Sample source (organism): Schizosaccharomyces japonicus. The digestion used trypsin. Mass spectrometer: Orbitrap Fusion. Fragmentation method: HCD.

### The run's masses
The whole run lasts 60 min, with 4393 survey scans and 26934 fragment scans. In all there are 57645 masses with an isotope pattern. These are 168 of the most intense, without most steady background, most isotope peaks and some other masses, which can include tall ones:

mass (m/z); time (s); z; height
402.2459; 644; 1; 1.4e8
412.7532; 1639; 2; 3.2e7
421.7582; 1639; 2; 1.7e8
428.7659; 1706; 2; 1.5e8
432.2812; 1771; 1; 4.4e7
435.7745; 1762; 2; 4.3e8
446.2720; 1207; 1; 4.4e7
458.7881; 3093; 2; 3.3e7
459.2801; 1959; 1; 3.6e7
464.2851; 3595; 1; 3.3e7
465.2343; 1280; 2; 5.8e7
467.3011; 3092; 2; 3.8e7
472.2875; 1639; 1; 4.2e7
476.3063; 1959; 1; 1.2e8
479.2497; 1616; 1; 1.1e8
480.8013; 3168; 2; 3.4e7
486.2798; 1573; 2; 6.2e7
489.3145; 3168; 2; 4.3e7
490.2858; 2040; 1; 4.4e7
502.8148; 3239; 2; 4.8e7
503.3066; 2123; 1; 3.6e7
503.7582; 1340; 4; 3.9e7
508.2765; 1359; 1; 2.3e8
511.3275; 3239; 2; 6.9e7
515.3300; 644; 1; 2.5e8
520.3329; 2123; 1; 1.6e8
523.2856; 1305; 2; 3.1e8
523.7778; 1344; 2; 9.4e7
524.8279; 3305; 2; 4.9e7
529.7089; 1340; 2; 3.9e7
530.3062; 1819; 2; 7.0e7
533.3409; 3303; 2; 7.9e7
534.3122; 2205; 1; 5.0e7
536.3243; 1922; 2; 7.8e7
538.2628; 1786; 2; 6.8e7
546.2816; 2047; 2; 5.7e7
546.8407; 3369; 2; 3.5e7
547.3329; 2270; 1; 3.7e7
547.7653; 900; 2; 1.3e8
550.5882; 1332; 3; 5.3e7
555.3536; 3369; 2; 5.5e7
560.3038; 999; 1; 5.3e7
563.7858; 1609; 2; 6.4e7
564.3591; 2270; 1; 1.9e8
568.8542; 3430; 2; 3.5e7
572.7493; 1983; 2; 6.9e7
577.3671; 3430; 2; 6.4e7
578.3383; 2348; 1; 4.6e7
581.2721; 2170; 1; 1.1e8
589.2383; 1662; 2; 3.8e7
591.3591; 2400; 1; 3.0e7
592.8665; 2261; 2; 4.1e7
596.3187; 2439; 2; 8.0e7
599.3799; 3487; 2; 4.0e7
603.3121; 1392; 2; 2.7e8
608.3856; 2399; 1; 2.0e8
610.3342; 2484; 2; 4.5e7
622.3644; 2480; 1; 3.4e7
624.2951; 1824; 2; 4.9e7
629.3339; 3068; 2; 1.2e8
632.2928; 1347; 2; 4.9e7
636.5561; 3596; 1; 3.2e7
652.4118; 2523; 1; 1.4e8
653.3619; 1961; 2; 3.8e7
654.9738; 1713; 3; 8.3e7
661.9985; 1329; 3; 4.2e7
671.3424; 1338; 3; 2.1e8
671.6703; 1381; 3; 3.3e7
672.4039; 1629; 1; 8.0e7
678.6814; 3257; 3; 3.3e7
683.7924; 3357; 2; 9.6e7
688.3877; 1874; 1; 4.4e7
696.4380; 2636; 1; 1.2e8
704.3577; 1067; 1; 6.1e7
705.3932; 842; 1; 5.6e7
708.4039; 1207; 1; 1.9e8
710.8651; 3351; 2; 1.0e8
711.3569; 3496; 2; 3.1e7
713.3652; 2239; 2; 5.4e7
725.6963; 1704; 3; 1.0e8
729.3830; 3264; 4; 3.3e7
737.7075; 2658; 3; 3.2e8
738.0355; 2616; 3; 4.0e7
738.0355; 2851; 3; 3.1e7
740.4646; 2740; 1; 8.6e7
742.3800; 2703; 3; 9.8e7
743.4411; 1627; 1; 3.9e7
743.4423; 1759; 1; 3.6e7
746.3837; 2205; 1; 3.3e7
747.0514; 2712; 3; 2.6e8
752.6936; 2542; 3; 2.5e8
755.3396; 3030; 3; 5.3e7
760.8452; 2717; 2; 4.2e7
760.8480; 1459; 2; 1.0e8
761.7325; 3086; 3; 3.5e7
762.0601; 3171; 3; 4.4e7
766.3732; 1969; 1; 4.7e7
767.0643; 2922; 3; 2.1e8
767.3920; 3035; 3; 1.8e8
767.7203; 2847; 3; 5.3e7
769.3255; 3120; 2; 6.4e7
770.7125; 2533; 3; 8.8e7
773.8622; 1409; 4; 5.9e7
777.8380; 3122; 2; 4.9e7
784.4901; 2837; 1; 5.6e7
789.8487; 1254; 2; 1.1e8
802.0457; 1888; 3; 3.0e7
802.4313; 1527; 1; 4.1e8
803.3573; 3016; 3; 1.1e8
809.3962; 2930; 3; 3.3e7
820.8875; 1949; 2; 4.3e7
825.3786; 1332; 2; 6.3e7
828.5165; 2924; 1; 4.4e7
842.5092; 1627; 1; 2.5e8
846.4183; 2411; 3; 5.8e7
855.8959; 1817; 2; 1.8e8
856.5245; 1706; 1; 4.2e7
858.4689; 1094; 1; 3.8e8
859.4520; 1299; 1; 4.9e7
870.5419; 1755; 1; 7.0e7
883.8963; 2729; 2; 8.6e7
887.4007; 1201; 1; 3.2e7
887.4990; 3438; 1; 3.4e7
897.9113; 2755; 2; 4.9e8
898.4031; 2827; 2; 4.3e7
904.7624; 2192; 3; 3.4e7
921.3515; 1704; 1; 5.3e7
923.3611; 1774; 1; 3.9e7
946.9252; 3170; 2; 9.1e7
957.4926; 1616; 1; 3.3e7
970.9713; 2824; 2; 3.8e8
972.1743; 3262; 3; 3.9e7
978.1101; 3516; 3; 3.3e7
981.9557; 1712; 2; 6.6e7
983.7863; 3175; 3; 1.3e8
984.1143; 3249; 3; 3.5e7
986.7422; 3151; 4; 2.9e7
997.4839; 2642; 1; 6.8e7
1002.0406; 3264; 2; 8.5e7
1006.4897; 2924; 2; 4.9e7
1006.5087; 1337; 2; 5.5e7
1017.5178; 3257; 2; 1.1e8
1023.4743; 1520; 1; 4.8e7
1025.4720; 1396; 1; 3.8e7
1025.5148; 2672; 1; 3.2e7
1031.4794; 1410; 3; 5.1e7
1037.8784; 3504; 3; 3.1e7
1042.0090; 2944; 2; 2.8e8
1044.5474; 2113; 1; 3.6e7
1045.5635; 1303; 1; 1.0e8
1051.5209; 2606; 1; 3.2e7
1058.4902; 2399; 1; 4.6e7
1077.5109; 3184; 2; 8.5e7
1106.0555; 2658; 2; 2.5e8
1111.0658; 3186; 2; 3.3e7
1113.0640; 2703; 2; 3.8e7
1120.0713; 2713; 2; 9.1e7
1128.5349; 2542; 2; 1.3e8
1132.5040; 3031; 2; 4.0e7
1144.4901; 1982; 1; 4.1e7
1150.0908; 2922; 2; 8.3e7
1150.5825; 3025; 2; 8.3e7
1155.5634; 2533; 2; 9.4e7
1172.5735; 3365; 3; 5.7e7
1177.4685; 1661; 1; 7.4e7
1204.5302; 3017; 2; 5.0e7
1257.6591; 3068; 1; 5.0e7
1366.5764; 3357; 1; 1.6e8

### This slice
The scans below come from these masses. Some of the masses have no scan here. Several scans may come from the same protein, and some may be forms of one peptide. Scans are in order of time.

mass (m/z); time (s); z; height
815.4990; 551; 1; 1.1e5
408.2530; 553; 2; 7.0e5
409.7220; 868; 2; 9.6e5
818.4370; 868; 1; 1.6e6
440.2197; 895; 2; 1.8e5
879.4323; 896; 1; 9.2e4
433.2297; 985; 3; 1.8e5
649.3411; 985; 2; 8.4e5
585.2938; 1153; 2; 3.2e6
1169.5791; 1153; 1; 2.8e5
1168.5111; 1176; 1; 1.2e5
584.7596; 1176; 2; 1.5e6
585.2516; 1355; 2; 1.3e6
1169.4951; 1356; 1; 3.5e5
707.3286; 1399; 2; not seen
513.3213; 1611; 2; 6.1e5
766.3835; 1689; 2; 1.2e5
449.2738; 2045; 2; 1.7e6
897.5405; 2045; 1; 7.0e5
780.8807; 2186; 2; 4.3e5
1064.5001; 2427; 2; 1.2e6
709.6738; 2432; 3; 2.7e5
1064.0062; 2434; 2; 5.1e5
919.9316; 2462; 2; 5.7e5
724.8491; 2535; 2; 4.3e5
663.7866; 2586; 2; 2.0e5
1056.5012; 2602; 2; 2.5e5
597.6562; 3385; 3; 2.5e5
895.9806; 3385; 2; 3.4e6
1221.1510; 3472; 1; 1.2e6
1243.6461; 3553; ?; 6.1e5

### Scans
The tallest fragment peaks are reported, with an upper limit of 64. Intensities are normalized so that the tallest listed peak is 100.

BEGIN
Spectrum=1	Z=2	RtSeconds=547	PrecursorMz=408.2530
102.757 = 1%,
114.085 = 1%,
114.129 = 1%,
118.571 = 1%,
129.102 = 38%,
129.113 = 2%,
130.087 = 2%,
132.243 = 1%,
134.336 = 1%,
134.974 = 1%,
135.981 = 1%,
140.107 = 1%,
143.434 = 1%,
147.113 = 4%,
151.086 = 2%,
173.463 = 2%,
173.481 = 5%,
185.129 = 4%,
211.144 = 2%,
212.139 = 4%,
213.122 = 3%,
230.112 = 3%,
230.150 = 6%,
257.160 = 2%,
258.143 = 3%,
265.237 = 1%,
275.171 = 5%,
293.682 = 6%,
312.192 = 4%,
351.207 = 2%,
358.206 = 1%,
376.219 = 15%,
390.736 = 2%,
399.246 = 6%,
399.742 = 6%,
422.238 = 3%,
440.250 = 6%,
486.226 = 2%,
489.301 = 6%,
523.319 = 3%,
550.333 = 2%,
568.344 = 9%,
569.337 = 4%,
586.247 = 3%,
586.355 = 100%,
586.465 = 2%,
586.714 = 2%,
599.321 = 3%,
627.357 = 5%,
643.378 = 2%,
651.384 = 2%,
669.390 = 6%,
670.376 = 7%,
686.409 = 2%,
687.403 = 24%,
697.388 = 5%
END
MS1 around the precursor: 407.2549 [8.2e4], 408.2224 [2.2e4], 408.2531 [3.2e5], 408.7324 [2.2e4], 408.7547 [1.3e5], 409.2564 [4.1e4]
Possible peptides:
1. KTPLTQK	very high, 99%
Marked peaks: y1-H2O at 129.102; y1-NH3 at 130.087; y1 at 147.113; int(PL) at 211.144; b2-H2O at 212.139; b2-NH3 at 213.122; int(TQ) at 230.112; b2 at 230.150; y2-H2O at 257.160; y2-NH3 at 258.143; y2 at 275.171; y5^2+ at 293.682; int(TPL) at 312.192; y3-H2O at 358.206; y3 at 376.219; p-H2O^2+ at 399.246; p-NH3^2+ at 399.742; int(PLTQ) at 440.250; y4 at 489.301; b5-H2O at 523.319; y5-H2O at 568.344; y5 at 586.355; b6-H2O at 651.384; b6 at 669.390; y6-NH3 at 670.376; y6 at 687.403

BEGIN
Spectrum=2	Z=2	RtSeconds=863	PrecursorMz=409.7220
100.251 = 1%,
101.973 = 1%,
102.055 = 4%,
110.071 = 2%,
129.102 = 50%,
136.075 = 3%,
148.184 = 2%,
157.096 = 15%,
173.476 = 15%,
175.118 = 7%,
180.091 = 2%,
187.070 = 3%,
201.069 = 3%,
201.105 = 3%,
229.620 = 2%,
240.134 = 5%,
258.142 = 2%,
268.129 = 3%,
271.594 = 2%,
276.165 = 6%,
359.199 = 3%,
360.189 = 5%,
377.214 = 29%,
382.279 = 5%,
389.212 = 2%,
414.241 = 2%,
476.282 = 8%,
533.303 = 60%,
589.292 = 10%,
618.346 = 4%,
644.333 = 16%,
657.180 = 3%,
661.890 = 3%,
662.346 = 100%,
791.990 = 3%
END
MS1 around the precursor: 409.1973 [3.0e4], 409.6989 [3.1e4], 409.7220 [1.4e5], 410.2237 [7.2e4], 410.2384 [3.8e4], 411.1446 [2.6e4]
Possible peptides:
1. GVEGVTTR	very high, 99%
Marked peaks: imm(E) at 102.055; a2 at 129.102; b2 at 157.096; y1 at 175.118; int(EG) at 187.070; a3 at 258.142; b3-H2O at 268.129; y2 at 276.165; y3-H2O at 359.199; y3-NH3 at 360.189; y3 at 377.214; y4 at 476.282; y5 at 533.303; y6 at 662.346

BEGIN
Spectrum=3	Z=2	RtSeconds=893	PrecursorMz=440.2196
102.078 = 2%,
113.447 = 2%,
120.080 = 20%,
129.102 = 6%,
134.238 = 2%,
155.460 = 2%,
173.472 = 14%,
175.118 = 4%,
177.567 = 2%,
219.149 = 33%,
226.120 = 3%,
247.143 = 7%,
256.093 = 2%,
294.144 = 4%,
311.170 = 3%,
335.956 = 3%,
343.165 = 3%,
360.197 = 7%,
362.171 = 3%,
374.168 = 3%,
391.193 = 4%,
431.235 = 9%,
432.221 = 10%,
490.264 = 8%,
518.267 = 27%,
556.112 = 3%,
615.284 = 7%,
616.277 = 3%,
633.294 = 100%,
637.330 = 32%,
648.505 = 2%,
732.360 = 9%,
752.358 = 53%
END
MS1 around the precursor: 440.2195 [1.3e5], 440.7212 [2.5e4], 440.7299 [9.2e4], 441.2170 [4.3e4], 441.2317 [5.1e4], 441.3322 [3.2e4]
Possible peptides:
1. FVDSAAGGR	very high, 99%
Marked peaks: imm(F) at 120.080; y1 at 175.118; a2 at 219.149; b2 at 247.143; y4 at 360.197; b3 at 362.171; y5 at 431.235; y6 at 518.267; y7-H2O at 615.284; y7 at 633.294; y8 at 732.360
Probably co-isolated: KDFVSER [z=2] - b3 at 391.193; b4 at 490.264; y5 at 637.330; y6 at 752.358

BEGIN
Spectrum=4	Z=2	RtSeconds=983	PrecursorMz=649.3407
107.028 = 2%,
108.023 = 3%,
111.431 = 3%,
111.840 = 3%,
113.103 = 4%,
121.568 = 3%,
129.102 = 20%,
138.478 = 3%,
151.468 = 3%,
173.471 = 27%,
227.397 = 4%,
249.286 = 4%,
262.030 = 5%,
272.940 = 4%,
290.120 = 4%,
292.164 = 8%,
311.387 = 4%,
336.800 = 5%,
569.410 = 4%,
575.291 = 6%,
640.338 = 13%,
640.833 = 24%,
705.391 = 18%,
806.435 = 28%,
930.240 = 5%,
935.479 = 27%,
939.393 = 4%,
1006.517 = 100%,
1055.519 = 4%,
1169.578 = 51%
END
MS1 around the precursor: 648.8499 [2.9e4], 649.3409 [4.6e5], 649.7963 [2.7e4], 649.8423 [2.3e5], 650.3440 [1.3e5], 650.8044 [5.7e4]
Possible peptides:
1. KYAETTQSITR	very high, 99%
Marked peaks: b2 at 292.164; p-H2O^2+ at 640.338; p-NH3^2+ at 640.833; y6 at 705.391; y7 at 806.435; y8 at 935.479; y9 at 1006.517; y10 at 1169.578

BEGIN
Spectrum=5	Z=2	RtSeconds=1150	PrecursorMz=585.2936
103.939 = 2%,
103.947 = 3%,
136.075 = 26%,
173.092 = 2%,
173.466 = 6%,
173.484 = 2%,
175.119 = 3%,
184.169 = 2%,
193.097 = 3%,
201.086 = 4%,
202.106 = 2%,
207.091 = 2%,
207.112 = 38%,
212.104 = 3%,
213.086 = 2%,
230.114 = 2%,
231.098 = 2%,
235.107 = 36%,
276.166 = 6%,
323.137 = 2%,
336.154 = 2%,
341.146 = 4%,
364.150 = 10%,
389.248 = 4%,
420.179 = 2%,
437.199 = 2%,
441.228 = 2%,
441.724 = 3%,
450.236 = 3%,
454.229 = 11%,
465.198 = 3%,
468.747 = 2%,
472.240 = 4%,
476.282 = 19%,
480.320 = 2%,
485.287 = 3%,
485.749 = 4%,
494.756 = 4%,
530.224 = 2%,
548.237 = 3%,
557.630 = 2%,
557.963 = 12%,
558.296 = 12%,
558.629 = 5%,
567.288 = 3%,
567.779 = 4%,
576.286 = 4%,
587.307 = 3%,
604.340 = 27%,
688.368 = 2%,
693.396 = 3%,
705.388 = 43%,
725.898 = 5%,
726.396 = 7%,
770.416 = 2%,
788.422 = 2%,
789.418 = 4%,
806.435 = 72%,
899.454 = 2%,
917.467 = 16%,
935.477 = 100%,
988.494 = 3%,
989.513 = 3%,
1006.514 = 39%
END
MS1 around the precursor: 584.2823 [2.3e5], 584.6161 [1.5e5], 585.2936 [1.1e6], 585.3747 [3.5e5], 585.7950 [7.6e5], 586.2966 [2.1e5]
Relative to scan 4, this peptide measures about 128.09 Da lighter. Recurring here: scan 4's y6, y7, y8 and y9.
Possible peptides:
1. YAETTQSITR	very high, 99%
Marked peaks: imm(Y) at 136.075; int(AE-CO) at 173.092; y1 at 175.119; int(AE) at 201.086; a2 at 207.112; int(TQ-H2O) at 212.104; int(ET-H2O) at 213.086; int(TQ) at 230.114; int(ET) at 231.098; b2 at 235.107; y2 at 276.166; a3 at 336.154; b3 at 364.150; y3 at 389.248; a4 at 437.199; b4 at 465.198; y4 at 476.282; y9-H2O^2+ at 494.756; b5-H2O at 548.237; p-H2O^2+ at 576.286; y5 at 604.340; y6-NH3 at 688.368; y6 at 705.388; y7-H2O at 788.422; y7 at 806.435; y8-H2O at 917.467; y8 at 935.477; y9 at 1006.514

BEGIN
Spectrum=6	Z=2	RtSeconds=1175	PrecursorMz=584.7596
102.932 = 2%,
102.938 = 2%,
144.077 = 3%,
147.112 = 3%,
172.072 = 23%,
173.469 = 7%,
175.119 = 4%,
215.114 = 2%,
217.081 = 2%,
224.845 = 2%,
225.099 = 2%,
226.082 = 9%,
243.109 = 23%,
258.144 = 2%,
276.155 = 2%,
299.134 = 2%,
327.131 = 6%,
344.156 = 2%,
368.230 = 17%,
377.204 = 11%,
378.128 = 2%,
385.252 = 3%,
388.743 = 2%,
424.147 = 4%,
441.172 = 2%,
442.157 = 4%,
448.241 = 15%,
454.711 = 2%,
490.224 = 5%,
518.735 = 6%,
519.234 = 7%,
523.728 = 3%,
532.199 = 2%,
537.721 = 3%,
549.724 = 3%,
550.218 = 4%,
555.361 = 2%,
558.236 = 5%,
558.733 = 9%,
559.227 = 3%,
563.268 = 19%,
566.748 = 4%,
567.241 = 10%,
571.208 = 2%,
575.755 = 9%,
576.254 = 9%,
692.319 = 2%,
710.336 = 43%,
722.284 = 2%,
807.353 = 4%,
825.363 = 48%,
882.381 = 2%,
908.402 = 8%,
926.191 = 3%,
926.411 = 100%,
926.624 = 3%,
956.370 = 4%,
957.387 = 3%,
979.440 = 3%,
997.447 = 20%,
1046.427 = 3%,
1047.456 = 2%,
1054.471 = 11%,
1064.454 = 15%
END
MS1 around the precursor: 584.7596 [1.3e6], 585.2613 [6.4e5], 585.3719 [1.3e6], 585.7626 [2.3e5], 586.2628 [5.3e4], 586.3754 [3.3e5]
Possible peptides:
1. NGATDFDATEK	very high, 99%
Marked peaks: a2 at 144.077; y1 at 147.112; b2 at 172.072; a3 at 215.114; int(TD) at 217.081; b3-H2O at 225.099; b3-NH3 at 226.082; b3 at 243.109; y2-H2O at 258.144; y2 at 276.155; b4-NH3 at 327.131; b4 at 344.156; y3 at 377.204; int(DFD) at 378.128; b5-H2O at 441.172; b5-NH3 at 442.157; y4 at 448.241; y9-H2O^2+ at 490.224; y10-H2O^2+ at 518.735; y10-H2O^2+ isotope at 519.234; y5 at 563.268; p-H2O^2+ at 575.755; p-H2O^2+ isotope at 576.254; y6-H2O at 692.319; y6 at 710.336; y7-H2O at 807.353; y7 at 825.363; y8-H2O at 908.402; y8 at 926.411; y9-H2O at 979.440; y9 at 997.447; y10 at 1054.471

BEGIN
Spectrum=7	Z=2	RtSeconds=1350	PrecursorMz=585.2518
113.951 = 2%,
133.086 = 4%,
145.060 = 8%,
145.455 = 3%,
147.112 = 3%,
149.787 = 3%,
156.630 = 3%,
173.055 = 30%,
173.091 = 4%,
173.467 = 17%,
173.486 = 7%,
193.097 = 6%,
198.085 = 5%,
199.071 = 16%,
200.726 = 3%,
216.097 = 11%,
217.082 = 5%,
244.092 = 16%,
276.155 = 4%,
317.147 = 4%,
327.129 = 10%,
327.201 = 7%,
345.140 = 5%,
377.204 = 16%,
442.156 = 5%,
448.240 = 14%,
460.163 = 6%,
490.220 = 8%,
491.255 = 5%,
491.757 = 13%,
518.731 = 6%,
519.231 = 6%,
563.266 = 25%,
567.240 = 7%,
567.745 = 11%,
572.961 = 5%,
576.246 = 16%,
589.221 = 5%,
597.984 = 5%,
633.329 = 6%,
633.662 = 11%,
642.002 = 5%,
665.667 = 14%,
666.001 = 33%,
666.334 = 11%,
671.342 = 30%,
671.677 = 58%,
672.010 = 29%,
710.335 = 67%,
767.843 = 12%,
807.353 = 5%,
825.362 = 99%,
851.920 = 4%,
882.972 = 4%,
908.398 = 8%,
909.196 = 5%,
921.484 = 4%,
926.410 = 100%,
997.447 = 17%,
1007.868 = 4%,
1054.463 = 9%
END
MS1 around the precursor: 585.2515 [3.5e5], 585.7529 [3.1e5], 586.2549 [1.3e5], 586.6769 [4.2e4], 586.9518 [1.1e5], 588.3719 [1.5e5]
Compared with scan 6, the neutral mass is about 0.98 Da heavier. Shared peaks include scan 6's y3, y4, y5, y6, y7, y8, y9 and y10. Moved by the same mass: that scan's b2 to 173.055, b3 to 244.092, b4 to 345.140.
Possible peptides:
1. N(+0.98)GATDFDATEK	very high, 99%
Marked peaks: a2 at 145.060; y1 at 147.112; b2 at 173.055; int(AT) at 173.091; int(TD-H2O) at 199.071; a3 at 216.097; int(TD) at 217.082; b3 at 244.092; y2 at 276.155; a4 at 317.147; b4-H2O at 327.129; b4 at 345.140; y3 at 377.204; b5-H2O at 442.156; y4 at 448.240; b5 at 460.163; y9-H2O^2+ at 490.220; y10-H2O^2+ at 518.731; y10-H2O^2+ isotope at 519.231; y5 at 563.266; p-H2O^2+ at 576.246; b6-H2O at 589.221; y6 at 710.335; y7-H2O at 807.353; y7 at 825.362; y8-H2O at 908.398; y8 at 926.410; y9 at 997.447; y10 at 1054.463

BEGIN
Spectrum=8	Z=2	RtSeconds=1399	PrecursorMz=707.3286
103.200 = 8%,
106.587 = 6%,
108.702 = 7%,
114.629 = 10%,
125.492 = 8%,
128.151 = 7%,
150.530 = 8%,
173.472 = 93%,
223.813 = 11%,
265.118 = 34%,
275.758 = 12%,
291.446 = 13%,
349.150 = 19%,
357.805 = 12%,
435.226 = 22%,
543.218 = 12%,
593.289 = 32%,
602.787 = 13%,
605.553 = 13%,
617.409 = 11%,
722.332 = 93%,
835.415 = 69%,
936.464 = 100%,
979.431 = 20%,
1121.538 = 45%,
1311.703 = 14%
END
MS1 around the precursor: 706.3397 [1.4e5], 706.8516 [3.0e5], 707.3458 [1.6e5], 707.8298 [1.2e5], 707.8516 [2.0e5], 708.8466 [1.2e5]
Possible peptides:
1. EYGQTIETDTTR	high, 90%
Marked peaks: a2 at 265.118; int(YGQ) at 349.150; y5 at 593.289; y6 at 722.332; y7 at 835.415; y8 at 936.464; y10 at 1121.538

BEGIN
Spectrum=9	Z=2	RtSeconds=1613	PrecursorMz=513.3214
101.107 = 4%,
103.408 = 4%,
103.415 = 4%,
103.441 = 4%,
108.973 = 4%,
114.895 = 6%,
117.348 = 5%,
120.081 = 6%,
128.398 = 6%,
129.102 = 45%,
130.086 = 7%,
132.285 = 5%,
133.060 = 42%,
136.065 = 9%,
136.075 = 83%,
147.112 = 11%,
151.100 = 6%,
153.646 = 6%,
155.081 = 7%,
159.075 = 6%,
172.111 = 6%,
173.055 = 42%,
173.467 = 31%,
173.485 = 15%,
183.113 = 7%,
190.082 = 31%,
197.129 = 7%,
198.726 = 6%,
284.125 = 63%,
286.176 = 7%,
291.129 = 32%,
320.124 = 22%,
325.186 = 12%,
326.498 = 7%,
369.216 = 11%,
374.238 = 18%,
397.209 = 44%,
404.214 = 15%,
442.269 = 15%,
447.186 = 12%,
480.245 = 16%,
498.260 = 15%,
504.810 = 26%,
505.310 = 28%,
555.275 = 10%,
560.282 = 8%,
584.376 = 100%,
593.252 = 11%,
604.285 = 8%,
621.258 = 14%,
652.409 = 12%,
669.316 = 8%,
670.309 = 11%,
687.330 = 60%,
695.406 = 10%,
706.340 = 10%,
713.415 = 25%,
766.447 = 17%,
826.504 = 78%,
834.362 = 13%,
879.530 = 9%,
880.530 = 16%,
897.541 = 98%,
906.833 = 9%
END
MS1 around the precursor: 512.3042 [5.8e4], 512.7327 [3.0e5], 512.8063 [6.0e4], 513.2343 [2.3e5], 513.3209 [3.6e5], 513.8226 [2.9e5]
Possible peptides:
1. KALEPINLK	very high, 99%
Marked peaks: a1 at 101.107; y1-H2O at 129.102; y1-NH3 at 130.086; y1 at 147.112; b2-NH3 at 183.113; int(PIN) at 325.186; y3 at 374.238; b4 at 442.269; p-NH3^2+ at 504.810; p-NH3^2+ isotope at 505.310; y5 at 584.376; b6 at 652.409; y6-H2O at 695.406; y6 at 713.415; b7 at 766.447; y7 at 826.504; b8 at 879.530; y8-NH3 at 880.530; y8 at 897.541

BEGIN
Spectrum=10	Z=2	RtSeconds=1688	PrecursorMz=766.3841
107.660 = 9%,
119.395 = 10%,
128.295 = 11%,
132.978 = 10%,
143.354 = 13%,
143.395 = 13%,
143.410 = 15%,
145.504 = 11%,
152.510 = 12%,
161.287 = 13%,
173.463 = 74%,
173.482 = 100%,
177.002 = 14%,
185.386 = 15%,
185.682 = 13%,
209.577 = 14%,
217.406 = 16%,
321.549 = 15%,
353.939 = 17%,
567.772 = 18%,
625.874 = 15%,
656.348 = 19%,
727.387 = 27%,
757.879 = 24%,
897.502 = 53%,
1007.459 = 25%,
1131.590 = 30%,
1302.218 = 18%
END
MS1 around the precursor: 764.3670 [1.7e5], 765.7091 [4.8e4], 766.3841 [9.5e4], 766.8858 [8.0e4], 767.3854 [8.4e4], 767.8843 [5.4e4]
Possible peptides:
1. ANNTSFGLASGVHTR	high, 90%
Marked peaks: y6 at 656.348; y7 at 727.387; p-NH3^2+ at 757.879; y9 at 897.502; y11 at 1131.590

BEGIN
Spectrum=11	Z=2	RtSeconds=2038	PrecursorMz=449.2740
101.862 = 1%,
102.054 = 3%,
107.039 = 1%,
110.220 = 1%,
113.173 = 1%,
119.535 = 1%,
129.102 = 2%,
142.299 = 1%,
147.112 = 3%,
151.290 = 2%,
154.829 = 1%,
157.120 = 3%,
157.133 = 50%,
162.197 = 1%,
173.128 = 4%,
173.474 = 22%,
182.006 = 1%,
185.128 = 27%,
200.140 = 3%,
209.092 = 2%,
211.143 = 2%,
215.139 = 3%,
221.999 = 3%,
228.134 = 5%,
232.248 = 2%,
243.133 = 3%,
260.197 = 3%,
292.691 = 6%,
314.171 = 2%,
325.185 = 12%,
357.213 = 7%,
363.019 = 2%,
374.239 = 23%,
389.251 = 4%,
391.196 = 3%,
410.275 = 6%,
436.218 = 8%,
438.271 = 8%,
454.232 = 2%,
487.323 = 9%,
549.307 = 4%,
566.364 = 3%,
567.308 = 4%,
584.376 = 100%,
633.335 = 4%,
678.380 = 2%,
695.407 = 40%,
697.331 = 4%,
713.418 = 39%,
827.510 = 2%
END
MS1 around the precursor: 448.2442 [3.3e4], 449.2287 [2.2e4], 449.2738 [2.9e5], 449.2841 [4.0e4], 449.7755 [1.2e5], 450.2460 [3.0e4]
Relative to scan 9, the neutral mass is about 128.09 Da lighter. Recurring here: that scan's y1, y3, y5 and y6. Moved by the same mass: that scan's b4 to 314.171 (b3 here).
Possible peptides:
1. ALEPINLK	very high, 99%
Marked peaks: imm(E) at 102.054; y1-H2O at 129.102; y1 at 147.112; a2 at 157.133; b2 at 185.128; int(IN-CO) at 200.140; int(PI) at 211.143; int(LE-CO) at 215.139; int(IN) at 228.134; int(LE) at 243.133; y2 at 260.197; y5^2+ at 292.691; b3 at 314.171; int(PIN) at 325.185; y6^2+ at 357.213; y3 at 374.239; int(PINL) at 438.271; int(EPIN) at 454.232; y4 at 487.323; y5 at 584.376; y6-H2O at 695.407; y6 at 713.418

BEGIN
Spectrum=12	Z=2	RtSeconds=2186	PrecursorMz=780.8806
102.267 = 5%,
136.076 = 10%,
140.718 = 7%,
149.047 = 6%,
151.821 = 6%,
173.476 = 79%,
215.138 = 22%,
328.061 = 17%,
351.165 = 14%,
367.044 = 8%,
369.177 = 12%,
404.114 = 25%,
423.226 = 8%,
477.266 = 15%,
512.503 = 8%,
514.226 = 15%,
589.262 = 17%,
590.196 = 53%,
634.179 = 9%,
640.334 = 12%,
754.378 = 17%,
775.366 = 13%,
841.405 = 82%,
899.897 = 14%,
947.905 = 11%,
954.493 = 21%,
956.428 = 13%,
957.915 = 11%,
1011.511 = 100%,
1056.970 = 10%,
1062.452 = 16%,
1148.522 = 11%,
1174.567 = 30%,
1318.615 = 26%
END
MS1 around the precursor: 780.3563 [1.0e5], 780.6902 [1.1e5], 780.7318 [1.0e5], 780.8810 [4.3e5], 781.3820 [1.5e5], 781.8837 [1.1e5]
Possible peptides:
1. ELGSYGLSNYTQTK	very high, 99%
Marked peaks: imm(Y) at 136.076; a2 at 215.138; b4-H2O at 369.177; y4 at 477.266; b6-H2O at 589.262; y5 at 640.334; y6 at 754.378; y7 at 841.405; y8 at 954.493; y9 at 1011.511; y10 at 1174.567; y12 at 1318.615

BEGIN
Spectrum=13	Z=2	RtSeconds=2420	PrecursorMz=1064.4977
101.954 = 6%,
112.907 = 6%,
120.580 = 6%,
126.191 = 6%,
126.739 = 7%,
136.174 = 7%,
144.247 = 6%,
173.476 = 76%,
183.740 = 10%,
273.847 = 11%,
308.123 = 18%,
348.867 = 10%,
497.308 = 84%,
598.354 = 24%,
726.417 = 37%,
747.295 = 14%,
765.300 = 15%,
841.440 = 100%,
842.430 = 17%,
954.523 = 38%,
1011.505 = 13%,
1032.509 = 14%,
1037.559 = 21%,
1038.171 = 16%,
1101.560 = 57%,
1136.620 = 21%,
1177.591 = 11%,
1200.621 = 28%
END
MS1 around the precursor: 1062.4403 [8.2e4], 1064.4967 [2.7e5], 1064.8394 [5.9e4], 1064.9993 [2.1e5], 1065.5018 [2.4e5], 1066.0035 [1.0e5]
Possible peptides:
1. YGSVENDYVM(+15.99)LN(+0.98)GATPGPVK	high, 90%
Marked peaks: b3 at 308.123; y5 at 497.308; y6 at 598.354; y8 at 726.417; b7-H2O at 747.295; b7 at 765.300; y9 at 841.440; y10 at 954.523; y11-CH4SO at 1037.559; y11 at 1101.560; y12 at 1200.621

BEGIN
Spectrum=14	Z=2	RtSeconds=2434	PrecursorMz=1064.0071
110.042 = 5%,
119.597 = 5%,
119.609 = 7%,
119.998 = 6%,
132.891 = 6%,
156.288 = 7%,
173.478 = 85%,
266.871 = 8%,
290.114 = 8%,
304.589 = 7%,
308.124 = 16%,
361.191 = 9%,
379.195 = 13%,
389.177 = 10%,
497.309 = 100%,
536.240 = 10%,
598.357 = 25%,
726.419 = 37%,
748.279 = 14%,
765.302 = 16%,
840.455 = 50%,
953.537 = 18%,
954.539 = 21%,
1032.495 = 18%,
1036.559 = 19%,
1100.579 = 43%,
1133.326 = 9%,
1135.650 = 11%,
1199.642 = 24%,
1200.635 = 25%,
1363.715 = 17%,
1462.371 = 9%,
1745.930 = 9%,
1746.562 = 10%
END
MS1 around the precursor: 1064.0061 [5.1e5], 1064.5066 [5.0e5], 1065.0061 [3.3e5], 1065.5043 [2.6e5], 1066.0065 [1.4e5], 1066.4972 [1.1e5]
Relative to scan 13, this peptide measures about 0.98 Da lighter. Shared peaks include scan 13's b3, b7, y5, y6 and y8. Moved by the same mass: scan 13's y9 to 840.455, y10 to 953.537, y11 to 1100.579, y12 to 1199.642.
Possible peptides:
1. YGSVENDYVM(+15.99)LNGATPGPVK	very high, 99%
Marked peaks: b3-H2O at 290.114; b3 at 308.124; b4-H2O at 389.177; y5 at 497.309; b5 at 536.240; y6 at 598.357; y8 at 726.419; b7-NH3 at 748.279; b7 at 765.302; y9 at 840.455; y10 at 953.537; y10 isotope at 954.539; y11 at 1100.579; y12-CH4SO at 1135.650; y12 at 1199.642; y12 isotope at 1200.635

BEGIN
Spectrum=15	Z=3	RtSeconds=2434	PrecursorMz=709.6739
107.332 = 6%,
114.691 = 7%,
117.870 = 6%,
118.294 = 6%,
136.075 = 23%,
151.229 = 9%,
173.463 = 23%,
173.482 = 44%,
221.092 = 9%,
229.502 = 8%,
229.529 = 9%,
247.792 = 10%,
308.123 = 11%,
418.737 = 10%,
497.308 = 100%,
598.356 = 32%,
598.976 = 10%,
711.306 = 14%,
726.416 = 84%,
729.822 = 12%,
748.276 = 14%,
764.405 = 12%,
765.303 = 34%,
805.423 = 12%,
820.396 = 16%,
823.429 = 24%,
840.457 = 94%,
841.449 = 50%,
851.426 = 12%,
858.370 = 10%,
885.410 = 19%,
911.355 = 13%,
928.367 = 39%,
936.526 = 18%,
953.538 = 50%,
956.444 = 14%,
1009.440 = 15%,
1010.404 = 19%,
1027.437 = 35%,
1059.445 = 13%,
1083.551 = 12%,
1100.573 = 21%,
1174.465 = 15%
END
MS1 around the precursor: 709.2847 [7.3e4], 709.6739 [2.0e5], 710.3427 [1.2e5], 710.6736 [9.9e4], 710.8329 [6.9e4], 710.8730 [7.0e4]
Same neutral mass as scan 14, at another charge and at about the same time. Recurring here: that scan's b3, b7, y5, y6, y8, y9, y10 and y11.
Possible peptides:
1. YGSVENDYVM(+15.99)LNGATPGPVK	very high, 99%
Marked peaks: imm(Y) at 136.075; b2 at 221.092; b3 at 308.123; y5 at 497.308; y6 at 598.356; y8 at 726.416; b7-NH3 at 748.276; b7 at 765.303; y9-NH3 at 823.429; y9 at 840.457; b8 at 928.367; y10 at 953.538; b9-NH3 at 1010.404; b9 at 1027.437; y11-NH3 at 1083.551; y11 at 1100.573; b10 at 1174.465

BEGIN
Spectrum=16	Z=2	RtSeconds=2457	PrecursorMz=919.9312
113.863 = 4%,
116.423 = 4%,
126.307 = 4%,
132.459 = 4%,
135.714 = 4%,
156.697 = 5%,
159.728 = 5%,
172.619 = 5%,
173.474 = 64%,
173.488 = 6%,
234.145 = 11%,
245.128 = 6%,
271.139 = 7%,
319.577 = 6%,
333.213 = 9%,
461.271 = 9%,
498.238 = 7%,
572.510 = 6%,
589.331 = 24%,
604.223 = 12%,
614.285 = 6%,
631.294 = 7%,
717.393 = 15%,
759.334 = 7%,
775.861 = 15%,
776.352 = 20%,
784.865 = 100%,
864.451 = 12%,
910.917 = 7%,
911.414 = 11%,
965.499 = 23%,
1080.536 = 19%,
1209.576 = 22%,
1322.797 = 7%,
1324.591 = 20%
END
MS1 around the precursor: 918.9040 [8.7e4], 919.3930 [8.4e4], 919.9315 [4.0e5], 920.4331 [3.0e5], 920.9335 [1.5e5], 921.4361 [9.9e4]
Possible peptides:
1. VGNPFDEDTFQGAQVSK	very high, 99%
Marked peaks: y2 at 234.145; int(PF) at 245.128; b3 at 271.139; y3 at 333.213; y4 at 461.271; b5-NH3 at 498.238; y6 at 589.331; int(PFDED) at 604.223; y7 at 717.393; b7 at 759.334; y14-H2O^2+ at 775.861; y14-NH3^2+ at 776.352; y14^2+ at 784.865; y8 at 864.451; p-H2O^2+ at 910.917; p-NH3^2+ at 911.414; y9 at 965.499; y10 at 1080.536; y11 at 1209.576; y12 at 1324.591

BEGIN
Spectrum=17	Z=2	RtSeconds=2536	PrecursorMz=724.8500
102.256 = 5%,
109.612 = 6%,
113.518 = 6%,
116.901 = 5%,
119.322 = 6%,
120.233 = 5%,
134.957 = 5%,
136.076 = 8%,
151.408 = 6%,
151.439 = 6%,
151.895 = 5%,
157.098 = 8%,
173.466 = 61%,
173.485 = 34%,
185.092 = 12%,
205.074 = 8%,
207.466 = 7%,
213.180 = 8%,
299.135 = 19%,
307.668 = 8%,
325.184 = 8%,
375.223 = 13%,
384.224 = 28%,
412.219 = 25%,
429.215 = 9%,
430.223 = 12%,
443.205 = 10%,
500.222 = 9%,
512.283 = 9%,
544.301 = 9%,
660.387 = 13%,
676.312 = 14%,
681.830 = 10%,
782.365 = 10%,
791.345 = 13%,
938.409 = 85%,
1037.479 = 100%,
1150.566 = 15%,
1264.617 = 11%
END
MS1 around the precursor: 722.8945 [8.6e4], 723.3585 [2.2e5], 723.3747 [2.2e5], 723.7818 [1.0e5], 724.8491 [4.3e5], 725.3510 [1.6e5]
Possible peptides:
1. SPNIVFDDADLDK	very high, 99%
Marked peaks: a2 at 157.098; b2 at 185.092; b3 at 299.135; int(PNI) at 325.184; y3 at 375.223; a4 at 384.224; b4 at 412.219; y6 at 676.312; y7 at 791.345; y8 at 938.409; y9 at 1037.479; y10 at 1150.566; y11 at 1264.617

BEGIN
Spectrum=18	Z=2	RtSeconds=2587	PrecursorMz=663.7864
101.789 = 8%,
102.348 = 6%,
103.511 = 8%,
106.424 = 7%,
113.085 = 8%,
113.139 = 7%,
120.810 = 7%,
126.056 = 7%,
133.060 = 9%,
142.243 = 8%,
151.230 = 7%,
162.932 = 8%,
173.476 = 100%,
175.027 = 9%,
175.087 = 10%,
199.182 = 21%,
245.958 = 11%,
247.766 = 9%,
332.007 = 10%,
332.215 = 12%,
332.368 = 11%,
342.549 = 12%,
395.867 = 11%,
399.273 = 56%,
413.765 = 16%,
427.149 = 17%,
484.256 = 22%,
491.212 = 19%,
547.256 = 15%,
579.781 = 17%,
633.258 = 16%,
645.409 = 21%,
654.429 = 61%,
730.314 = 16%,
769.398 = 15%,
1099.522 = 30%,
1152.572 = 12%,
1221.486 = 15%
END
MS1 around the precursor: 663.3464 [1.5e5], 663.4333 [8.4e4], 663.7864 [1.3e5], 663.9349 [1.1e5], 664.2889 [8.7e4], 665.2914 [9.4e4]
Possible peptides: unknown

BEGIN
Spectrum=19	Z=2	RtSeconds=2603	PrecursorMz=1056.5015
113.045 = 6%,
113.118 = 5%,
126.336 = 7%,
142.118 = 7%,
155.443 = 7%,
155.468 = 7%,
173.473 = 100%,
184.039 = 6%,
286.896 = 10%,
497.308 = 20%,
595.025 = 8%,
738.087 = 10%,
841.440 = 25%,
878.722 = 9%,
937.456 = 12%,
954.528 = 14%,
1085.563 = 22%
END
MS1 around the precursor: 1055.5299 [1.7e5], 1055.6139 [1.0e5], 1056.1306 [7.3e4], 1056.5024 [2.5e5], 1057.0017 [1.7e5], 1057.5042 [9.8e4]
Compared with scan 13, this peptide measures about 15.99 Da lighter. The peaks in common include scan 13's y5, y9 and y10. Moved by the same mass: that scan's y11 to 1085.563.
Possible peptides:
1. YGSVENDYVMLN(+0.98)GATPGPVK	low, 55%
Marked peaks: y5 at 497.308; y9 at 841.440; y18-H2O^2+ at 937.456; y10 at 954.528; y11 at 1085.563

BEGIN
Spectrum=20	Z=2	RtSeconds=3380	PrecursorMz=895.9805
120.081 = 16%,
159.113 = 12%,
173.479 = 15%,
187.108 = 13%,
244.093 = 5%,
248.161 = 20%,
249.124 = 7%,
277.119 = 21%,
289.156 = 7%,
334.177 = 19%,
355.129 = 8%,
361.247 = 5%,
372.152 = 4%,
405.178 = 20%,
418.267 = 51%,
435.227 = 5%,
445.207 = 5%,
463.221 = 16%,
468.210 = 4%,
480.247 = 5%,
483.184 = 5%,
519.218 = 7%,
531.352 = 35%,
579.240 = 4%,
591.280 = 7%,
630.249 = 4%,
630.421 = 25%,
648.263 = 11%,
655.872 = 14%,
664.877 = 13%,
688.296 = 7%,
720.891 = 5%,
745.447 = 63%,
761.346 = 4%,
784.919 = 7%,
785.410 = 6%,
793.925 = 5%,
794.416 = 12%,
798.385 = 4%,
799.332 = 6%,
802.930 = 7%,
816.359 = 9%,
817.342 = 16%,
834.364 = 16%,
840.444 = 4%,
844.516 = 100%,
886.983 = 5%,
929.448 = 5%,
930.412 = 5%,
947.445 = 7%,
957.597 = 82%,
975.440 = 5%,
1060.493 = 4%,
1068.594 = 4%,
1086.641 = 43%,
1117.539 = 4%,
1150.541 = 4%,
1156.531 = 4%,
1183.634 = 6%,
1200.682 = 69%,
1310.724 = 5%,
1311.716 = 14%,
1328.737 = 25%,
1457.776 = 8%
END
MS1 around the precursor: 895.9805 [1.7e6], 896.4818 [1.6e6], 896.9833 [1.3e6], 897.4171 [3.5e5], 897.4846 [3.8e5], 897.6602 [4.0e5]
Possible peptides:
1. SVFEQNEIVDVIGITK	very high, 99%
Marked peaks: imm(F) at 120.081; a2 at 159.113; b2 at 187.108; int(NE) at 244.093; y2 at 248.161; int(FE-CO) at 249.124; int(FE) at 277.119; b3 at 334.177; y3 at 361.247; int(EQN) at 372.152; int(FEQ) at 405.178; y4 at 418.267; a4 at 435.227; b4-H2O at 445.207; b4 at 463.221; int(FEQN) at 519.218; y5 at 531.352; b5 at 591.280; y6 at 630.421; y12-H2O^2+ at 655.872; y12^2+ at 664.877; b6-NH3 at 688.296; y13-NH3^2+ at 720.891; y7 at 745.447; y14-H2O^2+ at 793.925; y14-NH3^2+ at 794.416; y14^2+ at 802.930; b7-H2O at 816.359; b7-NH3 at 817.342; b7 at 834.364; y8 at 844.516; p-H2O^2+ at 886.983; b8-H2O at 929.448; b8-NH3 at 930.412; b8 at 947.445; y9 at 957.597; y10 at 1086.641; y11 at 1200.682; y12-H2O at 1310.724; y12-NH3 at 1311.716; y12 at 1328.737; y13 at 1457.776

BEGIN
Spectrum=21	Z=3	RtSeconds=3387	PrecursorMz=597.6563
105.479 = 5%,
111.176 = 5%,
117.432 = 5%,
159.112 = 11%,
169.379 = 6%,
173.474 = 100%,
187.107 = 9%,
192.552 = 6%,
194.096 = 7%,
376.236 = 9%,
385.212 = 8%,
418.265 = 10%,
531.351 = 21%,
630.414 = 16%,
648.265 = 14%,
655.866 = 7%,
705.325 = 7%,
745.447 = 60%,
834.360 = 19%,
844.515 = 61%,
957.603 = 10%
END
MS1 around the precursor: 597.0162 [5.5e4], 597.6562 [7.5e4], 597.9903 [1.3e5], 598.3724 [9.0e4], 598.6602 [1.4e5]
Same neutral mass as scan 20, in a different charge state and at about the same time. Shared peaks include scan 20's b2, b7, y4, y5, y6, y7, y8 and y9.
Possible peptides:
1. SVFEQNEIVDVIGITK	very high, 99%
Marked peaks: a2 at 159.112; b2 at 187.107; y4 at 418.265; y5 at 531.351; y6 at 630.414; y12-H2O^2+ at 655.866; b6 at 705.325; y7 at 745.447; b7 at 834.360; y8 at 844.515; y9 at 957.603

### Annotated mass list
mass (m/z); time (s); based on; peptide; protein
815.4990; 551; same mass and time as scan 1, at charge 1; KTPLTQK; rpl302
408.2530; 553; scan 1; KTPLTQK; rpl302
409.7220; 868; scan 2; GVEGVTTR; rpl302
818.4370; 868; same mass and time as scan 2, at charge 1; GVEGVTTR; rpl302
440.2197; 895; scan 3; FVDSAAGGR; atd1
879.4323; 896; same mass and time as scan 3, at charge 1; FVDSAAGGR; atd1
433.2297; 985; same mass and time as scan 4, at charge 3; KYAETTQSITR; rpl302
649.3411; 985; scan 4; KYAETTQSITR; rpl302
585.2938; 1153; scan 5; YAETTQSITR; rpl302
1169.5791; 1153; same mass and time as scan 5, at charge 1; YAETTQSITR; rpl302
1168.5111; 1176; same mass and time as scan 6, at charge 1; NGATDFDATEK; rpl302
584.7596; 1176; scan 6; NGATDFDATEK; rpl302
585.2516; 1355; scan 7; N(+0.98)GATDFDATEK; rpl302
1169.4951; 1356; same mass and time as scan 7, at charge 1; N(+0.98)GATDFDATEK; rpl302
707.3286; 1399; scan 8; EYGQTIETDTTR; atd1
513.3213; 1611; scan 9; KALEPINLK; rpl302
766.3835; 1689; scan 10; ANNTSFGLASGVHTR; atd1
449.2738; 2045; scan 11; ALEPINLK; rpl302
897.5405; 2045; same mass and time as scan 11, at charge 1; ALEPINLK; rpl302
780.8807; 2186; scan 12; ELGSYGLSNYTQTK; atd1
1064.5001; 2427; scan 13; YGSVENDYVM(+15.99)LN(+0.98)GATPGPVK; rpl302
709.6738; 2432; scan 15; YGSVENDYVM(+15.99)LNGATPGPVK; rpl302
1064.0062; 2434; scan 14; YGSVENDYVM(+15.99)LNGATPGPVK; rpl302
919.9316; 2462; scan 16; VGNPFDEDTFQGAQVSK; atd1
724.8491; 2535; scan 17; SPNIVFDDADLDK; atd1
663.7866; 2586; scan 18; unknown; -
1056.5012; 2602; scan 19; YGSVENDYVMLN(+0.98)GATPGPVK (uncertain); rpl302, if the peptide is right
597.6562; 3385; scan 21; SVFEQNEIVDVIGITK; rpl302
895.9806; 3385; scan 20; SVFEQNEIVDVIGITK; rpl302
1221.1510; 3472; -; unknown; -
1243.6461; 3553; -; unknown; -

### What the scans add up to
- Scans 1, 2, 4, 5, 6, 7, 9, 11, 13, 14, 15, 20 and 21: 9 peptides of SP-L1 (rpl302, B6K0Q3). These scans cover residues 136-146, 168-174, 207-222, 225-232, 293-303, 510-529 and 545-553 of its 584 residues. Scan 19 may belong here too.
- Scans 3, 8, 10, 12, 16 and 17: 6 peptides of Aldehyde dehydrogenase (atd1, B6K520). These scans cover residues 34-42, 144-155, 278-290, 336-352, 425-439 and 481-494 of its 506 residues.